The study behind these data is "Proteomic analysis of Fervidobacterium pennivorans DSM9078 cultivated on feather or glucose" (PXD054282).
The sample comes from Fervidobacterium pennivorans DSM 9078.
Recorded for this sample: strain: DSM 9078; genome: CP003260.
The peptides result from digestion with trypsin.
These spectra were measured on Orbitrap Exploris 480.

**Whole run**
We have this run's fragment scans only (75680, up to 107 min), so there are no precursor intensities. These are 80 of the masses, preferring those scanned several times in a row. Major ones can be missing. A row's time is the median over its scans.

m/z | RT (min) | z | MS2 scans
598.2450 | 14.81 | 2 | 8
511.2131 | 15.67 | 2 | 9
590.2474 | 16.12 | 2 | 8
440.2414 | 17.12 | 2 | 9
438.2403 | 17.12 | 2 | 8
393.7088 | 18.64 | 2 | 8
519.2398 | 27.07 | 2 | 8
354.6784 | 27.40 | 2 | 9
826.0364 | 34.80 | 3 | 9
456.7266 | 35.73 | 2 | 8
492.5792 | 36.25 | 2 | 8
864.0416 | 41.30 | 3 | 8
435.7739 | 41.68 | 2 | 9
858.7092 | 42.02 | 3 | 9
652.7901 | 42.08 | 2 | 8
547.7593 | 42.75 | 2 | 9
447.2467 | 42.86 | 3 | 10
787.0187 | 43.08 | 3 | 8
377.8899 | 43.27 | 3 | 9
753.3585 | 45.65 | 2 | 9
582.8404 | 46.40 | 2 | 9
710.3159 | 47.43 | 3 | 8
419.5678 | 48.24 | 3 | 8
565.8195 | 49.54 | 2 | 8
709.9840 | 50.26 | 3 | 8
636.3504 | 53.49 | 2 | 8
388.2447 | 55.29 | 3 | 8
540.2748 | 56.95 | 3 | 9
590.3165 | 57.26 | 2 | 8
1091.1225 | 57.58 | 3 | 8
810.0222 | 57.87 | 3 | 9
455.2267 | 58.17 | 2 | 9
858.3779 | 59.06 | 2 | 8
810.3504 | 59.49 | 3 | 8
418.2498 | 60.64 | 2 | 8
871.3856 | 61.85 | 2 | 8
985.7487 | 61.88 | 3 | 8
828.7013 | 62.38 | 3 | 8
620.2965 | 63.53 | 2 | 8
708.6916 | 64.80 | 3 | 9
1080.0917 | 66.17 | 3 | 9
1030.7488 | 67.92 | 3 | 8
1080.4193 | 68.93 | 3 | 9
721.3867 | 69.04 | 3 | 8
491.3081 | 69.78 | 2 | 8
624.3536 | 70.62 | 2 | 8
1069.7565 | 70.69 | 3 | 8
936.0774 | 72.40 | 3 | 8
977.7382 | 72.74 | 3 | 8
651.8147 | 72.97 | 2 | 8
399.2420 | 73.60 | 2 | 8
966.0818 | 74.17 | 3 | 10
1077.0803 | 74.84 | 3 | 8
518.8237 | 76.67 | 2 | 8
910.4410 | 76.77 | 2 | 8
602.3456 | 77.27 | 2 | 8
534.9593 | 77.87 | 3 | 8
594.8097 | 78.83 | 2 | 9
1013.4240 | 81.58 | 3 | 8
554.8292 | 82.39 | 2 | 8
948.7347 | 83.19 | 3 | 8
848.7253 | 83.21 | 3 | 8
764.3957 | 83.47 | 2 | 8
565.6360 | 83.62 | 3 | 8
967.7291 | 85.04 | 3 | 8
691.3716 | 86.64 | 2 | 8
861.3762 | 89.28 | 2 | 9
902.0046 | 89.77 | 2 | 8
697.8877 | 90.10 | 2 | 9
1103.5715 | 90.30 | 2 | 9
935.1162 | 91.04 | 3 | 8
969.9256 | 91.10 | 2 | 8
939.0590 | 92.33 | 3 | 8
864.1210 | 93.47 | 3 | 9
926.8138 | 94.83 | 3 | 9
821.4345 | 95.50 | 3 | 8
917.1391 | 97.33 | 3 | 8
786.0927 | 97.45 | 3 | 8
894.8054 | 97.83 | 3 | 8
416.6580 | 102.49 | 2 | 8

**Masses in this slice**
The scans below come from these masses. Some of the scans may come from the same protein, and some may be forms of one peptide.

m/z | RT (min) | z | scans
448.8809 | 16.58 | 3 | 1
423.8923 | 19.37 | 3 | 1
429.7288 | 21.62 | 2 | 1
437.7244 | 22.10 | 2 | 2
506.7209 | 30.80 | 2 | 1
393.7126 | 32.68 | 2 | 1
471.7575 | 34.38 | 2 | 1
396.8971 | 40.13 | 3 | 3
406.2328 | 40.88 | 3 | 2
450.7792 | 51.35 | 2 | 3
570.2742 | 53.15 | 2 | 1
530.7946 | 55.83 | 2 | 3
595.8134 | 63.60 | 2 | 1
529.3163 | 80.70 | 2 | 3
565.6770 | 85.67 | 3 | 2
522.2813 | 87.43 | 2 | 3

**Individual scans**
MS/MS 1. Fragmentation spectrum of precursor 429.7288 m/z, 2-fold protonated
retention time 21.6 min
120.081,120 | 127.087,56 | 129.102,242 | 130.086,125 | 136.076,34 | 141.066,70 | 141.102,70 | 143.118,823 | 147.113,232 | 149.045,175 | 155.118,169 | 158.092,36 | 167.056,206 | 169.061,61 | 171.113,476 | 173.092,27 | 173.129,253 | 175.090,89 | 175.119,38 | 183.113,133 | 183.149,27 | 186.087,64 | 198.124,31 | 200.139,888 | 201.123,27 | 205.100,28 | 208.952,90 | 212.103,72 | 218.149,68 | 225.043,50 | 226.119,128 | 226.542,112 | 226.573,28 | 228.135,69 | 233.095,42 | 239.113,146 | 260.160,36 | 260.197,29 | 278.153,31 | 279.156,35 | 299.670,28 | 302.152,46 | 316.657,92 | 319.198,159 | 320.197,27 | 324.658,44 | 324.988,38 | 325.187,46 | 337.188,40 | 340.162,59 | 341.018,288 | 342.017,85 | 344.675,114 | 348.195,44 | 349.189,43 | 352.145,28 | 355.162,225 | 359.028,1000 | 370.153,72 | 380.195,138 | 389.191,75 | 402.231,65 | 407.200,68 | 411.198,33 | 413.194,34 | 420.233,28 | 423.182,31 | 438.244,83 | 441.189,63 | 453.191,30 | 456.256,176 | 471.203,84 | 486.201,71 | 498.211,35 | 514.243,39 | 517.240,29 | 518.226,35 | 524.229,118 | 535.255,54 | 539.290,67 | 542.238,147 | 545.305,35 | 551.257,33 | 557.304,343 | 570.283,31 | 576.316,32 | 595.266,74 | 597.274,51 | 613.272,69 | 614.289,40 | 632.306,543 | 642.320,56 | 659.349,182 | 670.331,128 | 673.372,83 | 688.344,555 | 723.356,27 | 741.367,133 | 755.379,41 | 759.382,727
Peptide call: VAMTHTAK (prob. 0.99)
Protein: 3-oxoacid CoA-transferase, B subunit (Ferpe_0537, H9UAY2)
Assigned peaks:
| m/z | ion |
|---|---|
| 200.139 | y2-18 |
| 143.118 | a2 |
| 759.382 | y7 |
| 688.344 | y6 |
| 171.113 | b2 |
| 557.304 | y5 |
| 129.102 | y1-18 |
| 147.113 | y1 |
| 456.256 | y4 |
| 319.198 | y3 |
| 380.195 | y7(2+) |
| 741.367 | y7-18 |
| 670.331 | y6-18 |
| 130.086 | y1-17 |
| 344.675 | y6(2+) |
| 471.203 | int(MTHT) |
| 438.244 | y4-18 |
| 370.153 | int(MTH) |
| 218.149 | y2 |
| 539.290 | y5-18 |
| 441.189 | int(AMTH) |
| 340.162 | int(THT) |
| 302.152 | b3 |
| 279.156 | y5(2+) |
| 411.198 | int(THTA) |
| 352.145 | int(MTH-18) |
| 201.123 | y2-17 |

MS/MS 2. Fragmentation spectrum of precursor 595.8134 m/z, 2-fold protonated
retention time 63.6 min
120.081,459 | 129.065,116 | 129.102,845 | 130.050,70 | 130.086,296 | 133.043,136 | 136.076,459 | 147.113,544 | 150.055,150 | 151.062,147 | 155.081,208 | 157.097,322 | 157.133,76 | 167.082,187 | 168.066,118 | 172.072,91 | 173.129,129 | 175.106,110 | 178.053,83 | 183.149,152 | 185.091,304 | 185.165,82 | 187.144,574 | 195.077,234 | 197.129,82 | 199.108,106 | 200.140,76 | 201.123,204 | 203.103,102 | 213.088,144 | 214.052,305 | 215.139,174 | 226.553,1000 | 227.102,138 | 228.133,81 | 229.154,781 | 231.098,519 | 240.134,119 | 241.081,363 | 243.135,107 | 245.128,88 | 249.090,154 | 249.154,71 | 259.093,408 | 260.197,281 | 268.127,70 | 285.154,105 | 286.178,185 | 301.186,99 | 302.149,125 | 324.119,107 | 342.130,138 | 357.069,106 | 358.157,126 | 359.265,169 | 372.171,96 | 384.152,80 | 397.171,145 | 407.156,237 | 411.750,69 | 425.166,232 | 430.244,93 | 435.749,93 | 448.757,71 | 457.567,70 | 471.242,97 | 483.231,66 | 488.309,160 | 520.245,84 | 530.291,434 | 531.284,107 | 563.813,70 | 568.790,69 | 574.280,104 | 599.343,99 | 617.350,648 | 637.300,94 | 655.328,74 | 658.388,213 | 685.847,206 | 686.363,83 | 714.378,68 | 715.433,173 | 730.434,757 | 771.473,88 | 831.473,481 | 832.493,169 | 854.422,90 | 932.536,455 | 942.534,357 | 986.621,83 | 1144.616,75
Peptide call: EETTLEEVLK (prob. 0.99)
Protein: 3-oxoacid CoA-transferase, B subunit (Ferpe_0537, H9UAY2)
Assigned peaks:
| m/z | ion |
|---|---|
| 129.102 | y1-18 |
| 730.434 | y6 |
| 617.350 | y5 |
| 147.113 | y1 |
| 231.098 | a2 |
| 831.473 | y7 |
| 932.536 | y8 |
| 259.093 | b2 |
| 241.081 | b2-18 |
| 130.086 | y1-17 |
| 260.197 | y2 |
| 359.265 | y3 |
| 488.309 | y4 |
| 342.130 | b3-18 |
| 531.284 | y9(2+) |
| 599.343 | y5-18 |
| 471.242 | int(LEEV) |

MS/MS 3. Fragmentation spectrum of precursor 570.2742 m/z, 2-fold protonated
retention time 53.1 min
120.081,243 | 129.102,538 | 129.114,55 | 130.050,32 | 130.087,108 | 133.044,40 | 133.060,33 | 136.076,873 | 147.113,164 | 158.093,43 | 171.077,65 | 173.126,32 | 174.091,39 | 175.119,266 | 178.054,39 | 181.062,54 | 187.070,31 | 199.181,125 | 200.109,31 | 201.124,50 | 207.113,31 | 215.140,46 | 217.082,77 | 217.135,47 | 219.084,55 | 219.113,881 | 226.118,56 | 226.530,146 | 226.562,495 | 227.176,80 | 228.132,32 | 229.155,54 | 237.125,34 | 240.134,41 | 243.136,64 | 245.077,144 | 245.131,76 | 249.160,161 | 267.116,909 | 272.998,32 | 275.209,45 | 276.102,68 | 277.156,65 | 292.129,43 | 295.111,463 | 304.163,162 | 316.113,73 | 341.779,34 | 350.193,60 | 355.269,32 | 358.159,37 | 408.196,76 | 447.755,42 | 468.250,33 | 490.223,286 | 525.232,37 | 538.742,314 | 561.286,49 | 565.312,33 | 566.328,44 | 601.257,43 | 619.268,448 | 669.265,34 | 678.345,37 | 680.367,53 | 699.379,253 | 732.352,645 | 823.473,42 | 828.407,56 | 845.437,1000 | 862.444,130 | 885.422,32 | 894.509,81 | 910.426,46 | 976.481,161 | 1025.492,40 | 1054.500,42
Peptide call: YMLLEGEER (prob. 0.99)
Protein: HEAT repeat domain-containing protein (Ferpe_1320, H9UD04)
Assigned peaks:
| m/z | ion |
|---|---|
| 845.437 | y7 |
| 267.116 | a2 |
| 136.076 | immonium Y |
| 732.352 | y6 |
| 295.111 | b2 |
| 619.268 | y5 |
| 490.223 | y4 |
| 175.119 | y1 |
| 304.163 | y2 |
| 976.481 | y8 |
| 199.181 | int(LL-28) |
| 227.176 | int(LL) |
| 408.196 | b3 |
| 245.131 | int(ML) |
| 316.113 | int(EGE) |
| 243.136 | int(LE) |
| 828.407 | y7-17 |
| 129.114 | immonium R |
| 217.135 | int(ML-28) |
| 215.140 | int(LE-28) |
| 601.257 | y5-18 |
| 158.093 | y1-17 |
| 187.070 | int(EG) |

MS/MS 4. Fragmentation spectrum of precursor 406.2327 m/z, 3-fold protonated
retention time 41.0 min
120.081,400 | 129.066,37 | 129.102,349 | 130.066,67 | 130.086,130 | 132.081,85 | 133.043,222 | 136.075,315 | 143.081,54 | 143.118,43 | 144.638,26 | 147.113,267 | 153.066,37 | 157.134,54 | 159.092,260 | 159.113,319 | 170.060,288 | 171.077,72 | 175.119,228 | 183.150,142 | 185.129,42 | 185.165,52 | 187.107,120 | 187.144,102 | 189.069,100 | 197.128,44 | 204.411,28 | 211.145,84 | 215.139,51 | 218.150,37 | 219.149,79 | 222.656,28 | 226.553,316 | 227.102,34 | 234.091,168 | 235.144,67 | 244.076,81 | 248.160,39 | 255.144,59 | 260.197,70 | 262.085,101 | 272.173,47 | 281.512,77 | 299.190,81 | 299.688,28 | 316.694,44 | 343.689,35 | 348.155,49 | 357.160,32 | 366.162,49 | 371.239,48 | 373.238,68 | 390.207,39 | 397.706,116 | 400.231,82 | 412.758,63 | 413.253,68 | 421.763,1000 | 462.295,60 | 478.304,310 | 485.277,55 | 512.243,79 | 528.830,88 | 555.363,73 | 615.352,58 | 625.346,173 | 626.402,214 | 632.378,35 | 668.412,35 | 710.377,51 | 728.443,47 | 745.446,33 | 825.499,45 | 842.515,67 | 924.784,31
Peptide call: C[+57.0215]TLPLTSIRR (prob. 0.99)
Protein: 3-oxoacid CoA-transferase, B subunit (Ferpe_0537, H9UAY2)
Assigned peaks:
| m/z | ion |
|---|---|
| 421.763 | y7(2+) |
| 478.304 | y8(2+) |
| 175.119 | y1 |
| 133.043 | a1 |
| 234.091 | a2 |
| 262.085 | b2 |
| 528.830 | y9(2+) |
| 400.231 | precursor-18(3+) |
| 244.076 | b2-18 |
| 281.512 | y7(3+) |
| 373.238 | y6(2+) |
| 413.253 | y7-17(2+) |
| 842.515 | y7 |
| 412.758 | y7-18(2+) |
| 615.352 | y5-17 |
| 728.443 | y6-17 |
| 825.499 | y7-17 |
| 316.694 | y5(2+) |
| 632.378 | y5 |
| 668.412 | int(PLTSIR) |
| 357.160 | b3-18 |
| 222.656 | y3(2+) |

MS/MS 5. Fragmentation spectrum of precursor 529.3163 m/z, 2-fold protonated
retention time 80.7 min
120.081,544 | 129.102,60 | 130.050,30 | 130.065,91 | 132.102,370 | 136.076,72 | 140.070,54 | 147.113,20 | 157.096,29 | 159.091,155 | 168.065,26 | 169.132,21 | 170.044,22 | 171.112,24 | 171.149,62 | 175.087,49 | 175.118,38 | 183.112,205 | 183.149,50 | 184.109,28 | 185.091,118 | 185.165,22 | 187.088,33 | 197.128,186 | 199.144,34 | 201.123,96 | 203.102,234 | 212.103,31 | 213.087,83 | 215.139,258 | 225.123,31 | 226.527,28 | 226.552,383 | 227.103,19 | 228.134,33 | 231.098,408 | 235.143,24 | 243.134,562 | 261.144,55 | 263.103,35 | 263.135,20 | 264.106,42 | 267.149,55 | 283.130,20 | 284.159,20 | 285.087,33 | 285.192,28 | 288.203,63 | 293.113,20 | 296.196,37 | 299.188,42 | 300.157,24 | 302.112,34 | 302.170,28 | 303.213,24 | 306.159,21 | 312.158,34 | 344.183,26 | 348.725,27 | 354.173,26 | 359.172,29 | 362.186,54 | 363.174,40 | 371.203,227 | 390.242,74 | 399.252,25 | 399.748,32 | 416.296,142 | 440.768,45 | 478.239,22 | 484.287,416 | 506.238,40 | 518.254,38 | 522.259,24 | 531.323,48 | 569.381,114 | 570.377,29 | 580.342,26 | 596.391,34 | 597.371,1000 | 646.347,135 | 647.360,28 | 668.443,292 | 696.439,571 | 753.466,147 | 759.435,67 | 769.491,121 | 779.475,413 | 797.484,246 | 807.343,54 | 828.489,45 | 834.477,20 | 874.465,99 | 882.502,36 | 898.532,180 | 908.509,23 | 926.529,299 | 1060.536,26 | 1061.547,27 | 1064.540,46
Peptide call: RVDLIVTEL (prob. 0.99)
Protein: 3-oxoacid CoA-transferase, B subunit (Ferpe_0537, H9UAY2)
Assigned peaks:
| m/z | ion |
|---|---|
| 597.371 | b5 |
| 696.439 | b6 |
| 243.134 | y2-18 |
| 484.287 | b4 |
| 779.475 | b7-18 |
| 231.098 | int(TE) |
| 132.102 | y1 |
| 926.529 | b8 |
| 668.443 | a6 |
| 797.484 | b7 |
| 203.102 | int(TE-28) |
| 371.203 | b3 |
| 183.112 | int(VT-18) |
| 898.532 | a8 |
| 769.491 | a7 |
| 201.123 | int(VT) |
| 213.087 | int(TE-18) |
| 390.242 | b7-18(2+) |
| 261.144 | y2 |
| 299.188 | b5(2+) |
| 348.725 | b6(2+) |
| 580.342 | b5-17 |
| 354.173 | b3-17 |
| 344.183 | y3-18 |

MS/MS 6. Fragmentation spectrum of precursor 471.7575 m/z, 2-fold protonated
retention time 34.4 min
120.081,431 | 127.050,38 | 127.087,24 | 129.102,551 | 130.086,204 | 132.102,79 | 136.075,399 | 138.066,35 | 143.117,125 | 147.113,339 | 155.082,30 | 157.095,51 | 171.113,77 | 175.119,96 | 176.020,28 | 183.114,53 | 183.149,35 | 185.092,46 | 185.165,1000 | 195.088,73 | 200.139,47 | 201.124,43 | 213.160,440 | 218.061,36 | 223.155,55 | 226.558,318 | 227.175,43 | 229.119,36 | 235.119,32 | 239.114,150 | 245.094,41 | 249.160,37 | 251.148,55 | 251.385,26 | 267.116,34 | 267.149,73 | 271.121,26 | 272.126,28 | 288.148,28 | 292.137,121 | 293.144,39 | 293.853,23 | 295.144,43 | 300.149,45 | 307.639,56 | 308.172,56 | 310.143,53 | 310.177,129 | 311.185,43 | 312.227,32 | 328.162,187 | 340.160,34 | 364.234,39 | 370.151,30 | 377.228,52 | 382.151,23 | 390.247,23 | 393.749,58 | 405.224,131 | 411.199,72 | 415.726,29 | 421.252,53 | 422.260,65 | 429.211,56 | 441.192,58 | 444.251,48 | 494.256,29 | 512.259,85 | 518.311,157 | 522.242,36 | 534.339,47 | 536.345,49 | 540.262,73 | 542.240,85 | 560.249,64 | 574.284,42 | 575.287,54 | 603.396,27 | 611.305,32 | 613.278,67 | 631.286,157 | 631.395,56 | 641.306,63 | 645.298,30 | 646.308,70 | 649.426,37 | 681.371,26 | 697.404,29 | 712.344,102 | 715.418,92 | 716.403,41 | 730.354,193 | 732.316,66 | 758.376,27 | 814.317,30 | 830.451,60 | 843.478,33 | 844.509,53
Peptide call: VIVAMTHTA (prob. 0.99)
Protein: 3-oxoacid CoA-transferase, B subunit (Ferpe_0537, H9UAY2)
Assigned peaks:
| m/z | ion |
|---|---|
| 185.165 | a2 |
| 213.160 | b2 |
| 730.354 | y7 |
| 328.162 | y3 |
| 631.286 | y6 |
| 712.344 | y7-18 |
| 542.240 | y5-18 |
| 411.199 | y4-18 |
| 613.278 | y6-18 |
| 560.249 | y5 |
| 441.192 | int(AMTH) |
| 429.211 | y4 |
| 340.160 | int(THT) |
| 312.227 | b3 |
| 370.151 | int(MTH) |

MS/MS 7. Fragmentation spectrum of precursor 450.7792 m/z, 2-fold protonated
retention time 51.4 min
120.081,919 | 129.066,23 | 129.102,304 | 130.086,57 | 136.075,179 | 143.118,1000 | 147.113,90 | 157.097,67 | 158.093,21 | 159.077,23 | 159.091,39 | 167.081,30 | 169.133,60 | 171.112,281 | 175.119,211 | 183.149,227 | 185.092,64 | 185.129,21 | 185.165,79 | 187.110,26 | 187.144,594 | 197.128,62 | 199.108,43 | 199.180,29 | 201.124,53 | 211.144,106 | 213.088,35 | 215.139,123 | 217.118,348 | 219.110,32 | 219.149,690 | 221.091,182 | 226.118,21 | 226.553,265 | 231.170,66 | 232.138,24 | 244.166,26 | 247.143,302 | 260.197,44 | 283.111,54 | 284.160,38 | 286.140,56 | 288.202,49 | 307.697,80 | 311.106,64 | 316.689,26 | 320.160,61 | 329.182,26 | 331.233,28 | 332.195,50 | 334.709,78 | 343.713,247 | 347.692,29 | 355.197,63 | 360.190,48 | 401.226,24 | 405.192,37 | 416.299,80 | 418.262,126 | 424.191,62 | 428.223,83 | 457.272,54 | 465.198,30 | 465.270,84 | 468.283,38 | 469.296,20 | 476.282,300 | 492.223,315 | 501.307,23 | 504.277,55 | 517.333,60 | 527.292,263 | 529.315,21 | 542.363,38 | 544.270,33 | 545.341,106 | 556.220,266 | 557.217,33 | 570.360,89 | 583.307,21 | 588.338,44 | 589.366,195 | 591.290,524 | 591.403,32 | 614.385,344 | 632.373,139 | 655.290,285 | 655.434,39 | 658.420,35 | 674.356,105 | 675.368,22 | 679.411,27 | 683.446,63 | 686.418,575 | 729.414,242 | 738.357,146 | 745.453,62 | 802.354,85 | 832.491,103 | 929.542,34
Peptide call: TLPLTSIR (prob. 0.98)
Protein: 3-oxoacid CoA-transferase, B subunit (Ferpe_0537, H9UAY2)
Assigned peaks:
| m/z | ion |
|---|---|
| 187.144 | a2 |
| 686.418 | y6 |
| 476.282 | y4 |
| 343.713 | y6(2+) |
| 175.119 | y1 |
| 589.366 | y5 |
| 215.139 | b2 |
| 334.709 | y6-18(2+) |
| 197.128 | b2-18 |
| 288.202 | y2 |
| 158.093 | y1-17 |

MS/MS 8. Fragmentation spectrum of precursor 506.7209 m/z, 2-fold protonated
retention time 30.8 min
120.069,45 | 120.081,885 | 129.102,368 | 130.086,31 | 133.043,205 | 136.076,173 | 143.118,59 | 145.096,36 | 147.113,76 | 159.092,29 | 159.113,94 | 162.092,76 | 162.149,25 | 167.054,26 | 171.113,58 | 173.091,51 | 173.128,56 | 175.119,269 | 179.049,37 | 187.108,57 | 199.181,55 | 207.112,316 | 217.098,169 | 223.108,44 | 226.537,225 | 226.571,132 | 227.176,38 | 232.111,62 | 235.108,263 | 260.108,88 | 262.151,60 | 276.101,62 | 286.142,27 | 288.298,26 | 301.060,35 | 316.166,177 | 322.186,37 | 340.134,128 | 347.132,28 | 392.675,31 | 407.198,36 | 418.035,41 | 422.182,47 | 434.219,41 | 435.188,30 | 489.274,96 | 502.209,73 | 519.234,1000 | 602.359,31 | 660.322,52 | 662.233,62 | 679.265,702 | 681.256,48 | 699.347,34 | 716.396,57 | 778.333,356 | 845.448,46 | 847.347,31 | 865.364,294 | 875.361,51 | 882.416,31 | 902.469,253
Peptide call: FSVC[+57.0215]PSC[+57.0215]R (prob. 0.99)
Protein: Prepilin signal peptidase PulO-like peptidase (Ferpe_1287, H9UCX4)
Assigned peaks:
| m/z | ion |
|---|---|
| 519.234 | y4 |
| 120.081 | immonium F |
| 679.265 | y5 |
| 778.333 | y6 |
| 207.112 | a2 |
| 865.364 | y7 |
| 175.119 | y1 |
| 235.108 | b2 |
| 133.043 | immonium C(cam) |
| 316.166 | b3-18 |
| 217.098 | b2-18 |
| 340.134 | y5(2+) |
| 159.113 | int(SV-28) |
| 260.108 | int(VC[+57.0215]) |
| 502.209 | y4-17 |
| 662.233 | y5-17 |
| 232.111 | int(VC[+57.0215]-28) |
| 187.108 | int(SV) |
| 422.182 | y3 |
| 847.347 | y7-18 |

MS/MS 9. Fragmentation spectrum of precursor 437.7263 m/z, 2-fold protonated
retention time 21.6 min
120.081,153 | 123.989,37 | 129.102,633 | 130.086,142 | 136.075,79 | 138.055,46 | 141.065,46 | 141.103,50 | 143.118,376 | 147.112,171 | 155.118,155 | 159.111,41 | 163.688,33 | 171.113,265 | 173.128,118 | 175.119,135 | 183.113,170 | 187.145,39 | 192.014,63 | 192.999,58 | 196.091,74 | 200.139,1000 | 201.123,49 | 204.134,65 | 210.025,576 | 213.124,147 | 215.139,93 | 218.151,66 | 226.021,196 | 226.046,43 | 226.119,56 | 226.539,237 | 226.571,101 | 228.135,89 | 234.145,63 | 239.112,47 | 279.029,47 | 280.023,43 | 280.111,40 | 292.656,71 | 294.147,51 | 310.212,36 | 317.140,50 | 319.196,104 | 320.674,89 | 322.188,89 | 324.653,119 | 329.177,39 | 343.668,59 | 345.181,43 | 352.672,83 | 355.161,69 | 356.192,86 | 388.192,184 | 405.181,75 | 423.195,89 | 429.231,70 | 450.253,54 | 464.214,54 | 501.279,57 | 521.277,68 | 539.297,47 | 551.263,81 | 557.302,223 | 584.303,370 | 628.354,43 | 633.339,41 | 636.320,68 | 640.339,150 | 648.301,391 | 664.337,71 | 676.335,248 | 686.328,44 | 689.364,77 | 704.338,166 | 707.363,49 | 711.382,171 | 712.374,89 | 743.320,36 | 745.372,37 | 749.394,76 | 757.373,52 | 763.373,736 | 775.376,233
Compared with scan 1, this peptide measures about 16.00 Da heavier. Recurring here: scan 1's b2, y1, y2, y3 and y5. Moved by the same mass, divided by the ion's charge: that scan's y6 to 704.338, y6(2+) to 352.672, y7 to 775.376, y7(2+) to 388.192.
Peptide call: VAM[+15.9949]THTAK (prob. 0.99)
Protein: 3-oxoacid CoA-transferase, B subunit (Ferpe_0537, H9UAY2)
Assigned peaks:
| m/z | ion |
|---|---|
| 200.139 | y2-18 |
| 129.102 | y1-18 |
| 143.118 | a2 |
| 171.113 | b2 |
| 775.376 | y7 |
| 557.302 | y5 |
| 388.192 | y7(2+) |
| 147.112 | y1 |
| 704.338 | y6 |
| 640.339 | y6-64 |
| 130.086 | y1-17 |
| 319.196 | y3 |
| 320.674 | y6-64(2+) |
| 356.192 | y7-64(2+) |
| 352.672 | y6(2+) |
| 664.337 | b7-64 |
| 218.151 | y2 |
| 343.668 | y6-18(2+) |
| 757.373 | y7-18 |
| 201.123 | y2-17 |
| 539.297 | y5-18 |
| 686.328 | y6-18 |

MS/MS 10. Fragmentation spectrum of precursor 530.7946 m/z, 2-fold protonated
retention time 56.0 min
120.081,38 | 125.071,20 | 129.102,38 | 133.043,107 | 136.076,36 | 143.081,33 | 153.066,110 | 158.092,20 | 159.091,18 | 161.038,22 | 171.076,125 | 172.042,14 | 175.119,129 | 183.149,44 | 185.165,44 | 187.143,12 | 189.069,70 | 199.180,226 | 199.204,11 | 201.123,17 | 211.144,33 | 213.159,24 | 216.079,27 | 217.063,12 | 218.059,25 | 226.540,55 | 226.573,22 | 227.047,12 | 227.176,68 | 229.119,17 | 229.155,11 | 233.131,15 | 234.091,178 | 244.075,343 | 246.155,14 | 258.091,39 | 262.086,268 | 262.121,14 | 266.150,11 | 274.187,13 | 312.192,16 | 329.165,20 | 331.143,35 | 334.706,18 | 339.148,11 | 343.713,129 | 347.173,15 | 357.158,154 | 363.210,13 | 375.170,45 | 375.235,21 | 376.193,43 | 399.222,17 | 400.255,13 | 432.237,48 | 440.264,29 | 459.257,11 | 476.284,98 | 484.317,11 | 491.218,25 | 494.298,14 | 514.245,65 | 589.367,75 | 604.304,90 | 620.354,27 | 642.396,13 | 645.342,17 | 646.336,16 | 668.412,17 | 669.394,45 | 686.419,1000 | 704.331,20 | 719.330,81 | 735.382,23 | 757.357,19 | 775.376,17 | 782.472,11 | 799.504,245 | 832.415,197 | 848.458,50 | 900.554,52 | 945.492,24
Against scan 4, the neutral mass is about 156.10 Da lighter. Recurring here: scan 4's b2 and y1. Moved by the same mass, divided by the ion's charge: scan 4's y5 to 476.284 (y4 here), y7 to 686.419 (y6 here), y7(2+) to 343.713 (y6(2+) here), y8(2+) to 400.255 (y7(2+) here).
Peptide call: C[+57.0215]TLPLTSIR (prob. 0.99)
Protein: 3-oxoacid CoA-transferase, B subunit (Ferpe_0537, H9UAY2)
Assigned peaks:
| m/z | ion |
|---|---|
| 686.419 | y6 |
| 244.075 | b2-18 |
| 262.086 | b2 |
| 799.504 | y7 |
| 234.091 | a2 |
| 357.158 | b3-18 |
| 175.119 | y1 |
| 343.713 | y6(2+) |
| 133.043 | a1 |
| 476.284 | y4 |
| 589.367 | y5 |
| 900.554 | y8 |
| 669.394 | y6-17 |
| 375.170 | b3 |
| 183.149 | int(LP-28) |
| 211.144 | int(LP) |
| 375.235 | y3 |
| 158.092 | y1-17 |
| 334.706 | y6-18(2+) |
| 201.123 | int(SI) |
| 668.412 | y6-18 |
| 399.222 | int(PLTS) |
| 312.192 | int(TLP) |
| 347.173 | a3 |
| 400.255 | y7(2+) |
| 459.257 | y4-17 |
| 782.472 | y7-17 |

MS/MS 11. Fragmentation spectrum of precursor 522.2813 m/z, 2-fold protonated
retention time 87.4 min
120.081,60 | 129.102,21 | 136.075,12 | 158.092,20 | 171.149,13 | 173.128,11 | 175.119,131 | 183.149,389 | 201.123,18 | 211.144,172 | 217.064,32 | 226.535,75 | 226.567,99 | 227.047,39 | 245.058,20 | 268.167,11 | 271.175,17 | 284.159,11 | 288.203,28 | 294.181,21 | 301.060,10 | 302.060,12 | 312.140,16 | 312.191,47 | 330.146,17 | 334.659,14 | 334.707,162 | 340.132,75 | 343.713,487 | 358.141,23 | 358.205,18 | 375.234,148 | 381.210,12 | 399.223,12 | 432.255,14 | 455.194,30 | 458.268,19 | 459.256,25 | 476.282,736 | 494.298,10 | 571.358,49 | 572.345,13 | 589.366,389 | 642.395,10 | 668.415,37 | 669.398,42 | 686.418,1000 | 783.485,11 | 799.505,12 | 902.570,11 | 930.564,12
Compared with scan 10, this peptide measures about 17.03 Da lighter. The peaks in common include scan 10's y1, y3, y4, y5, y6, y6(2+) and y7. Moved by the same mass: that scan's b2 to 245.058, b3 to 358.141.
Peptide call: C[+39.9949]TLPLTSIR (prob. 0.75)
Protein: 3-oxoacid CoA-transferase, B subunit (Ferpe_0537, H9UAY2), if the peptide is right
Assigned peaks:
| m/z | ion |
|---|---|
| 686.418 | y6 |
| 476.282 | y4 |
| 343.713 | y6(2+) |
| 183.149 | int(LP-28) |
| 589.366 | y5 |
| 211.144 | int(LP) |
| 334.707 | y6-18(2+) |
| 375.234 | y3 |
| 175.119 | y1 |
| 340.132 | b3-18 |
| 571.358 | y5-18 |
| 312.191 | int(TLP) |
| 669.398 | y6-17 |
| 227.047 | b2-18 |
| 217.064 | a2 |
| 455.194 | b4 |
| 288.203 | y2 |
| 459.256 | y4-17 |
| 358.141 | b3 |
| 294.181 | int(TLP-18) |
| 245.058 | b2 |
| 158.092 | y1-17 |
| 458.268 | y4-18 |
| 358.205 | y3-17 |
| 201.123 | int(SI) |
| 330.146 | a3 |
| 271.175 | y2-17 |
| 399.223 | int(PLTS) |
| 799.505 | y7 |
| 173.128 | int(SI-28) |

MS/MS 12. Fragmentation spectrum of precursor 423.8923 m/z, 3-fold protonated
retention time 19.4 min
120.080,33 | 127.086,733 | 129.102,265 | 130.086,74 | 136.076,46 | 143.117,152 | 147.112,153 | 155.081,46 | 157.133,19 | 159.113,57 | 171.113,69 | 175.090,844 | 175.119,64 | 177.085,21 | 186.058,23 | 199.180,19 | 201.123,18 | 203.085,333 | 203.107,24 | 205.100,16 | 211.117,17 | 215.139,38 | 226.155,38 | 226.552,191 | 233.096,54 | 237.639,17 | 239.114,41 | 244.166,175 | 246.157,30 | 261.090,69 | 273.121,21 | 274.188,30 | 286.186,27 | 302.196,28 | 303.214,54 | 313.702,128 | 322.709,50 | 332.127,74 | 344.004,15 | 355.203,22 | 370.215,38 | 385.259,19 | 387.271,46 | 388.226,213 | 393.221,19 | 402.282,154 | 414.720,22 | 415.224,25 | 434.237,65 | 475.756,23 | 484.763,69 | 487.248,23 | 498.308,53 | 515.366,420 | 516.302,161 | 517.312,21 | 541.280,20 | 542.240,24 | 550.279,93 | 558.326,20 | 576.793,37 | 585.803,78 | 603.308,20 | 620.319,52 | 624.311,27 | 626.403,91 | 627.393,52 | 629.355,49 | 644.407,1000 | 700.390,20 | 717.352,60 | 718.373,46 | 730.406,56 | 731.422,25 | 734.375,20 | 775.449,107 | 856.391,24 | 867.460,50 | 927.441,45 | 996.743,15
Against scan 1, the neutral mass is about 411.21 Da heavier. The peaks in common include that scan's b2 and y1. Moved by the same mass, divided by the ion's charge: scan 1's y2 to 629.355 (y6 here), y3 to 730.406 (y7 here), y4 to 867.460 (y8 here), y5(2+) to 484.763 (y9(2+) here), y6(2+) to 550.279 (y10(2+) here).
Peptide call: VAMTHTAKGEPK (prob. 0.99)
Protein: 3-oxoacid CoA-transferase, B subunit (Ferpe_0537, H9UAY2)
Assigned peaks:
| m/z | ion |
|---|---|
| 129.102 | y1-18 |
| 244.166 | y2 |
| 147.112 | y1 |
| 143.117 | a2 |
| 550.279 | y10(2+) |
| 585.803 | y11(2+) |
| 130.086 | y1-17 |
| 171.113 | b2 |
| 484.763 | y9(2+) |
| 434.237 | y8(2+) |
| 730.406 | y7 |
| 867.460 | y8 |
| 629.355 | y6 |
| 226.155 | y2-18 |
| 576.793 | y11-18(2+) |
| 475.756 | y9-18(2+) |
| 355.203 | y3-18 |
| 541.280 | y10-18(2+) |
| 558.326 | y5 |

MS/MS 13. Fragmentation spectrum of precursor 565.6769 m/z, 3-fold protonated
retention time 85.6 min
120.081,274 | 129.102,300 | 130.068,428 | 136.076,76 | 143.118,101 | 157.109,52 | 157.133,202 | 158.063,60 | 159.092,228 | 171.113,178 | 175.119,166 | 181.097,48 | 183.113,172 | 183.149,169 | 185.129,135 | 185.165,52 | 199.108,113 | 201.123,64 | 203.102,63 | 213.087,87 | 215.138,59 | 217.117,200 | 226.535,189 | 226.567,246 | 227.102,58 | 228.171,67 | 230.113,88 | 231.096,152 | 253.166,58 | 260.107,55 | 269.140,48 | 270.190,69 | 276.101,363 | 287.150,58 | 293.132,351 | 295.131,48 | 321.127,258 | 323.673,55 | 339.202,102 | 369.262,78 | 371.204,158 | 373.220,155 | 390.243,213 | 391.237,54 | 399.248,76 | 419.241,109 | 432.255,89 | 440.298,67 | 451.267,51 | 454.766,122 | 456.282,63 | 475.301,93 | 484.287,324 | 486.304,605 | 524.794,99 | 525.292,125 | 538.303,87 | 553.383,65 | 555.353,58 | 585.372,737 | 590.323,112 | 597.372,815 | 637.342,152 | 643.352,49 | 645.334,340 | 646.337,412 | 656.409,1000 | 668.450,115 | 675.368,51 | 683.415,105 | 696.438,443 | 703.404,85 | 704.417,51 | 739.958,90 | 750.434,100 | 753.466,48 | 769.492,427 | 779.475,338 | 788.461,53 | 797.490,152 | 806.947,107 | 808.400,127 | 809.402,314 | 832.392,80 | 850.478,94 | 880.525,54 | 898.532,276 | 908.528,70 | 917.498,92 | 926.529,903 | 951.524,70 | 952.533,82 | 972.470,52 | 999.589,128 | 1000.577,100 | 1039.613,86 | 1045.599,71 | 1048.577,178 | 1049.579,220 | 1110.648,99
Compared with scan 5, this peptide measures about 637.39 Da heavier. Recurring here: scan 5's b3, b4, b5, b6, b7 and b8. Moved by the same mass: scan 5's y1 to 769.492 (y7 here), y2 to 898.532 (y8 here).
Peptide call: RVDLIVTELAVIRPT (prob. 0.99)
Protein: 3-oxoacid CoA-transferase, B subunit (Ferpe_0537, H9UAY2)
Assigned peaks:
| m/z | ion |
|---|---|
| 656.409 | y6 |
| 926.529 | b8 |
| 597.372 | b5 |
| 585.372 | y5 |
| 486.304 | y4 |
| 696.438 | b6 |
| 769.492 | y7 |
| 779.475 | b7-18 |
| 484.287 | b4 |
| 898.532 | y8 |
| 120.081 | b2-17(2+) |
| 390.243 | b7-18(2+) |
| 157.133 | int(LA-28) |
| 217.117 | y2 |
| 171.113 | int(AV) |
| 183.113 | int(VT-18) |
| 371.204 | b3 |
| 373.220 | y3 |
| 231.096 | int(TE) |
| 797.490 | b7 |
| 185.129 | int(LA) |
| 999.589 | y9 |
| 454.766 | b8-18(2+) |
| 668.450 | a6 |
| 199.108 | y2-18 |
| 143.118 | int(AV-28) |
| 1110.648 | b10 |
| 739.958 | b13(2+) |
| 213.087 | int(TE-18) |
| 1039.613 | b9 |
| 369.262 | int(VIR) |
| 399.248 | b7(2+) |
| 908.528 | b8-18 |
| 270.190 | int(IR) |
| 440.298 | int(AVIR) |
| 201.123 | int(VT) |
| 203.102 | int(TE-28) |
| 880.525 | y8-18 |

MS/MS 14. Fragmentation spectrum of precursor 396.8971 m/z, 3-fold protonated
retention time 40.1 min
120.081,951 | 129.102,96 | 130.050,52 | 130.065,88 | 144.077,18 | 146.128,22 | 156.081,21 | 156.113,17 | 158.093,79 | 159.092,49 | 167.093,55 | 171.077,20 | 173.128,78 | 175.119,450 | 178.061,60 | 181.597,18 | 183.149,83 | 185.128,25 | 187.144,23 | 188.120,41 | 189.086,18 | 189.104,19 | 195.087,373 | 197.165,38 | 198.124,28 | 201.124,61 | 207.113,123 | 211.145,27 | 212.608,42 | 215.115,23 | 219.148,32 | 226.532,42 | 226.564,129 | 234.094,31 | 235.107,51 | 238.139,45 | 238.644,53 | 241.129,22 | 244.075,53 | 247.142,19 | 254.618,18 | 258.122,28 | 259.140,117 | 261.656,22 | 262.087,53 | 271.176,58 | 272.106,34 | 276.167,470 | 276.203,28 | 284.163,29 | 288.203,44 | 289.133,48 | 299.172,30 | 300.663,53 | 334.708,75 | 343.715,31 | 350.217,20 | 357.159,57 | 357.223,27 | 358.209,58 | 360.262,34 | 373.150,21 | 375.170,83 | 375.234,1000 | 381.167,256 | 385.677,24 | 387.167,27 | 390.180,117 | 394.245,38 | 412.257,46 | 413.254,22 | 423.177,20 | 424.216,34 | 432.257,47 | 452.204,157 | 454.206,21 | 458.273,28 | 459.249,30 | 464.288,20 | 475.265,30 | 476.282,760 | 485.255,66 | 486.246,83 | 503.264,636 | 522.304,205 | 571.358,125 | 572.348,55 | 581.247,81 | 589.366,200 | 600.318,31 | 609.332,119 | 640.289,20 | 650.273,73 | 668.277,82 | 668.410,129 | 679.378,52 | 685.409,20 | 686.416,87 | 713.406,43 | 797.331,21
Against scan 10, the neutral mass is about 128.09 Da heavier. The peaks in common include that scan's y1, y3, y4, y5, y6 and y6(2+). Shifted by that mass: that scan's b2 to 390.180 (b3 here), b3 to 503.264 (b4 here).
Peptide call: KC[+57.0215]TLPLTSIR (prob. 0.99)
Protein: 3-oxoacid CoA-transferase, B subunit (Ferpe_0537, H9UAY2)
Assigned peaks:
| m/z | ion |
|---|---|
| 375.234 | y3 |
| 476.282 | y4 |
| 503.264 | b4 |
| 175.119 | y1 |
| 589.366 | y5 |
| 668.410 | y6-18 |
| 571.358 | y5-18 |
| 390.180 | b3 |
| 686.416 | y6 |
| 375.170 | int(C[+57.0215]TL) |
| 183.149 | int(LP-28) |
| 158.093 | y1-17 |
| 173.128 | int(SI-28) |
| 334.708 | y6-18(2+) |
| 485.255 | b4-18 |
| 201.124 | int(SI) |
| 358.209 | y3-17 |
| 271.176 | y2-17 |
| 357.159 | int(C[+57.0215]TL-18) |
| 244.075 | int(C[+57.0215]T-18) |
| 238.644 | y4(2+) |
| 300.663 | b5(2+) |
| 262.087 | int(C[+57.0215]T) |
| 289.133 | b2 |
| 288.203 | y2 |
| 713.406 | b6 |
| 188.120 | y3(2+) |
| 272.106 | b2-17 |
| 600.318 | b5 |
| 343.715 | y6(2+) |
| 458.273 | y4-18 |
| 211.145 | int(LP) |
| 357.223 | y3-18 |
| 373.150 | b3-17 |
| 685.409 | a6 |
| 171.077 | int(TS-18) |
| 189.086 | int(TS) |
Probably mixed in: GHWAESFVTR (3+), giving b2 195.087, y2 276.167, b3 381.167, b4 452.204, y4 522.304, b5 581.247, y5 609.332, b6 668.277

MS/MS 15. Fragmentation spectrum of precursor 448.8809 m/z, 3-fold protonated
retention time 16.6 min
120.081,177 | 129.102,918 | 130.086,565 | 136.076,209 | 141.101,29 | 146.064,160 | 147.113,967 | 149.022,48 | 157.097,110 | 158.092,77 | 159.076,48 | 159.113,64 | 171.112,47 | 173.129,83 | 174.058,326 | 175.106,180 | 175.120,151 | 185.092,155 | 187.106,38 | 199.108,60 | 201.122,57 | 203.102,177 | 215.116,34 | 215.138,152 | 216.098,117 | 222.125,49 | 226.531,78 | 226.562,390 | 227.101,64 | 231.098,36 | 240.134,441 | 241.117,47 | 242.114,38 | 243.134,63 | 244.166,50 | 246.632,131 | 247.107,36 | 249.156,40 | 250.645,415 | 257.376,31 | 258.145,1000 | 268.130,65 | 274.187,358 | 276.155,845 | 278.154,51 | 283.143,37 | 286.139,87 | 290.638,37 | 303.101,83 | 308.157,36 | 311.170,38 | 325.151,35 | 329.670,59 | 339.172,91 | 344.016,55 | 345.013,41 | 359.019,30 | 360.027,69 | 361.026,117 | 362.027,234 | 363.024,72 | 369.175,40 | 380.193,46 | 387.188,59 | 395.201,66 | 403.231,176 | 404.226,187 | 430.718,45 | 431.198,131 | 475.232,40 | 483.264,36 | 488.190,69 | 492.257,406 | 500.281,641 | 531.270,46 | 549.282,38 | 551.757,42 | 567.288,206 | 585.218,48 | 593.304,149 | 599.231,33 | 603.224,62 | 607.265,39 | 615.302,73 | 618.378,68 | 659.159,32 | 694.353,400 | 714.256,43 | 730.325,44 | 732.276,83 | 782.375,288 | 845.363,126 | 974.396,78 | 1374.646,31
Peptide call: LEKEDDDPEVR (prob. 0.99)
Protein: HEAT repeat domain-containing protein (Ferpe_1320, H9UD04)
Assigned peaks:
| m/z | ion |
|---|---|
| 500.281 | b4 |
| 250.645 | y4(2+) |
| 274.187 | y2 |
| 403.231 | y3 |
| 215.138 | a2 |
| 175.120 | y1 |
| 845.363 | b7 |
| 974.396 | y8 |
| 158.092 | y1-17 |
| 615.302 | b5 |
| 243.134 | b2 |
| 730.325 | b6 |
| 551.757 | y9(2+) |
| 607.265 | y10-18(2+) |
| 483.264 | y4-17 |
| 308.157 | b5(2+) |

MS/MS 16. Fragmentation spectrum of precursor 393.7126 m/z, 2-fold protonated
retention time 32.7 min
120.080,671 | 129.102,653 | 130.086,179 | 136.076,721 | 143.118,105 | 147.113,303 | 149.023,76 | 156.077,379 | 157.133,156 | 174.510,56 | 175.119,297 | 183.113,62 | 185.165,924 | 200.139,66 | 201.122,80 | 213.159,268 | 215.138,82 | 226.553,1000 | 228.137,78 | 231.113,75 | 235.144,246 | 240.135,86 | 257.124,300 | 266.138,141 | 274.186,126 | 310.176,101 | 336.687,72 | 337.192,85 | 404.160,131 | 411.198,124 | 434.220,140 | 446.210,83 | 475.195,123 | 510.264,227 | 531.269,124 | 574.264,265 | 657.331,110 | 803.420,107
Relative to scan 6, this peptide measures about 156.09 Da lighter. The peaks in common include scan 6's b2. Shifted by that mass: scan 6's y5 to 404.160 (y3 here), y6 to 475.195 (y4 here), y7 to 574.264 (y5 here).
Peptide call: VIVAM[+15.9949]TH (prob. 0.99)
Protein: 3-oxoacid CoA-transferase, B subunit (Ferpe_0537, H9UAY2)
Assigned peaks:
| m/z | ion |
|---|---|
| 185.165 | a2 |
| 156.077 | y1 |
| 257.124 | y2 |
| 213.159 | b2 |
| 574.264 | y5 |
| 510.264 | y5-64 |
| 404.160 | y3 |
| 411.198 | y4-64 |
| 475.195 | y4 |

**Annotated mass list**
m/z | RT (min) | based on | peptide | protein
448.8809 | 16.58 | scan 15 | LEKEDDDPEVR | HEAT repeat domain-containing protein (H9UD04)
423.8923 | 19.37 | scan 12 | VAMTHTAKGEPK | 3-oxoacid CoA-transferase, B subunit (H9UAY2)
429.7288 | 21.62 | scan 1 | VAMTHTAK | 3-oxoacid CoA-transferase, B subunit (H9UAY2)
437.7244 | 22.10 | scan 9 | VAM[+15.9949]THTAK | 3-oxoacid CoA-transferase, B subunit (H9UAY2)
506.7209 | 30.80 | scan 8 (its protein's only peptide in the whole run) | FSVC[+57.0215]PSC[+57.0215]R | Prepilin signal peptidase PulO-like peptidase (H9UCX4) (rests on one peptide)
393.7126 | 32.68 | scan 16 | VIVAM[+15.9949]TH | 3-oxoacid CoA-transferase, B subunit (H9UAY2)
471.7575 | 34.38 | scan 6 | VIVAMTHTA | 3-oxoacid CoA-transferase, B subunit (H9UAY2)
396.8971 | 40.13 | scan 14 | KC[+57.0215]TLPLTSIR | 3-oxoacid CoA-transferase, B subunit (H9UAY2)
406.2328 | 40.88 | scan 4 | C[+57.0215]TLPLTSIRR | 3-oxoacid CoA-transferase, B subunit (H9UAY2)
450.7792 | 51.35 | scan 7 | TLPLTSIR | 3-oxoacid CoA-transferase, B subunit (H9UAY2)
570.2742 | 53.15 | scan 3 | YMLLEGEER | HEAT repeat domain-containing protein (H9UD04)
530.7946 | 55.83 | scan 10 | C[+57.0215]TLPLTSIR | 3-oxoacid CoA-transferase, B subunit (H9UAY2)
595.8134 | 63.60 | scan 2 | EETTLEEVLK | 3-oxoacid CoA-transferase, B subunit (H9UAY2)
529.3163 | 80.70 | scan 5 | RVDLIVTEL | 3-oxoacid CoA-transferase, B subunit (H9UAY2)
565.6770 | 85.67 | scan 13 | RVDLIVTELAVIRPT | 3-oxoacid CoA-transferase, B subunit (H9UAY2)
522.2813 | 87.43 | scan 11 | C[+39.9949]TLPLTSIR (uncertain) | 3-oxoacid CoA-transferase, B subunit (H9UAY2), if the peptide is right

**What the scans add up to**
- Scans 1, 2, 4, 5, 6, 7, 9, 10, 12, 13, 14 and 16: 11 peptides of 3-oxoacid CoA-transferase, B subunit (Ferpe_0537, H9UAY2). These scans cover residues 140-153, 157-181 and 192-201 of its 216 residues. Scan 11 may belong here too.
- Scans 3 and 15: 2 peptides of HEAT repeat domain-containing protein (Ferpe_1320, H9UD04). These scans cover residues 53-63 and 153-161 of its 233 residues.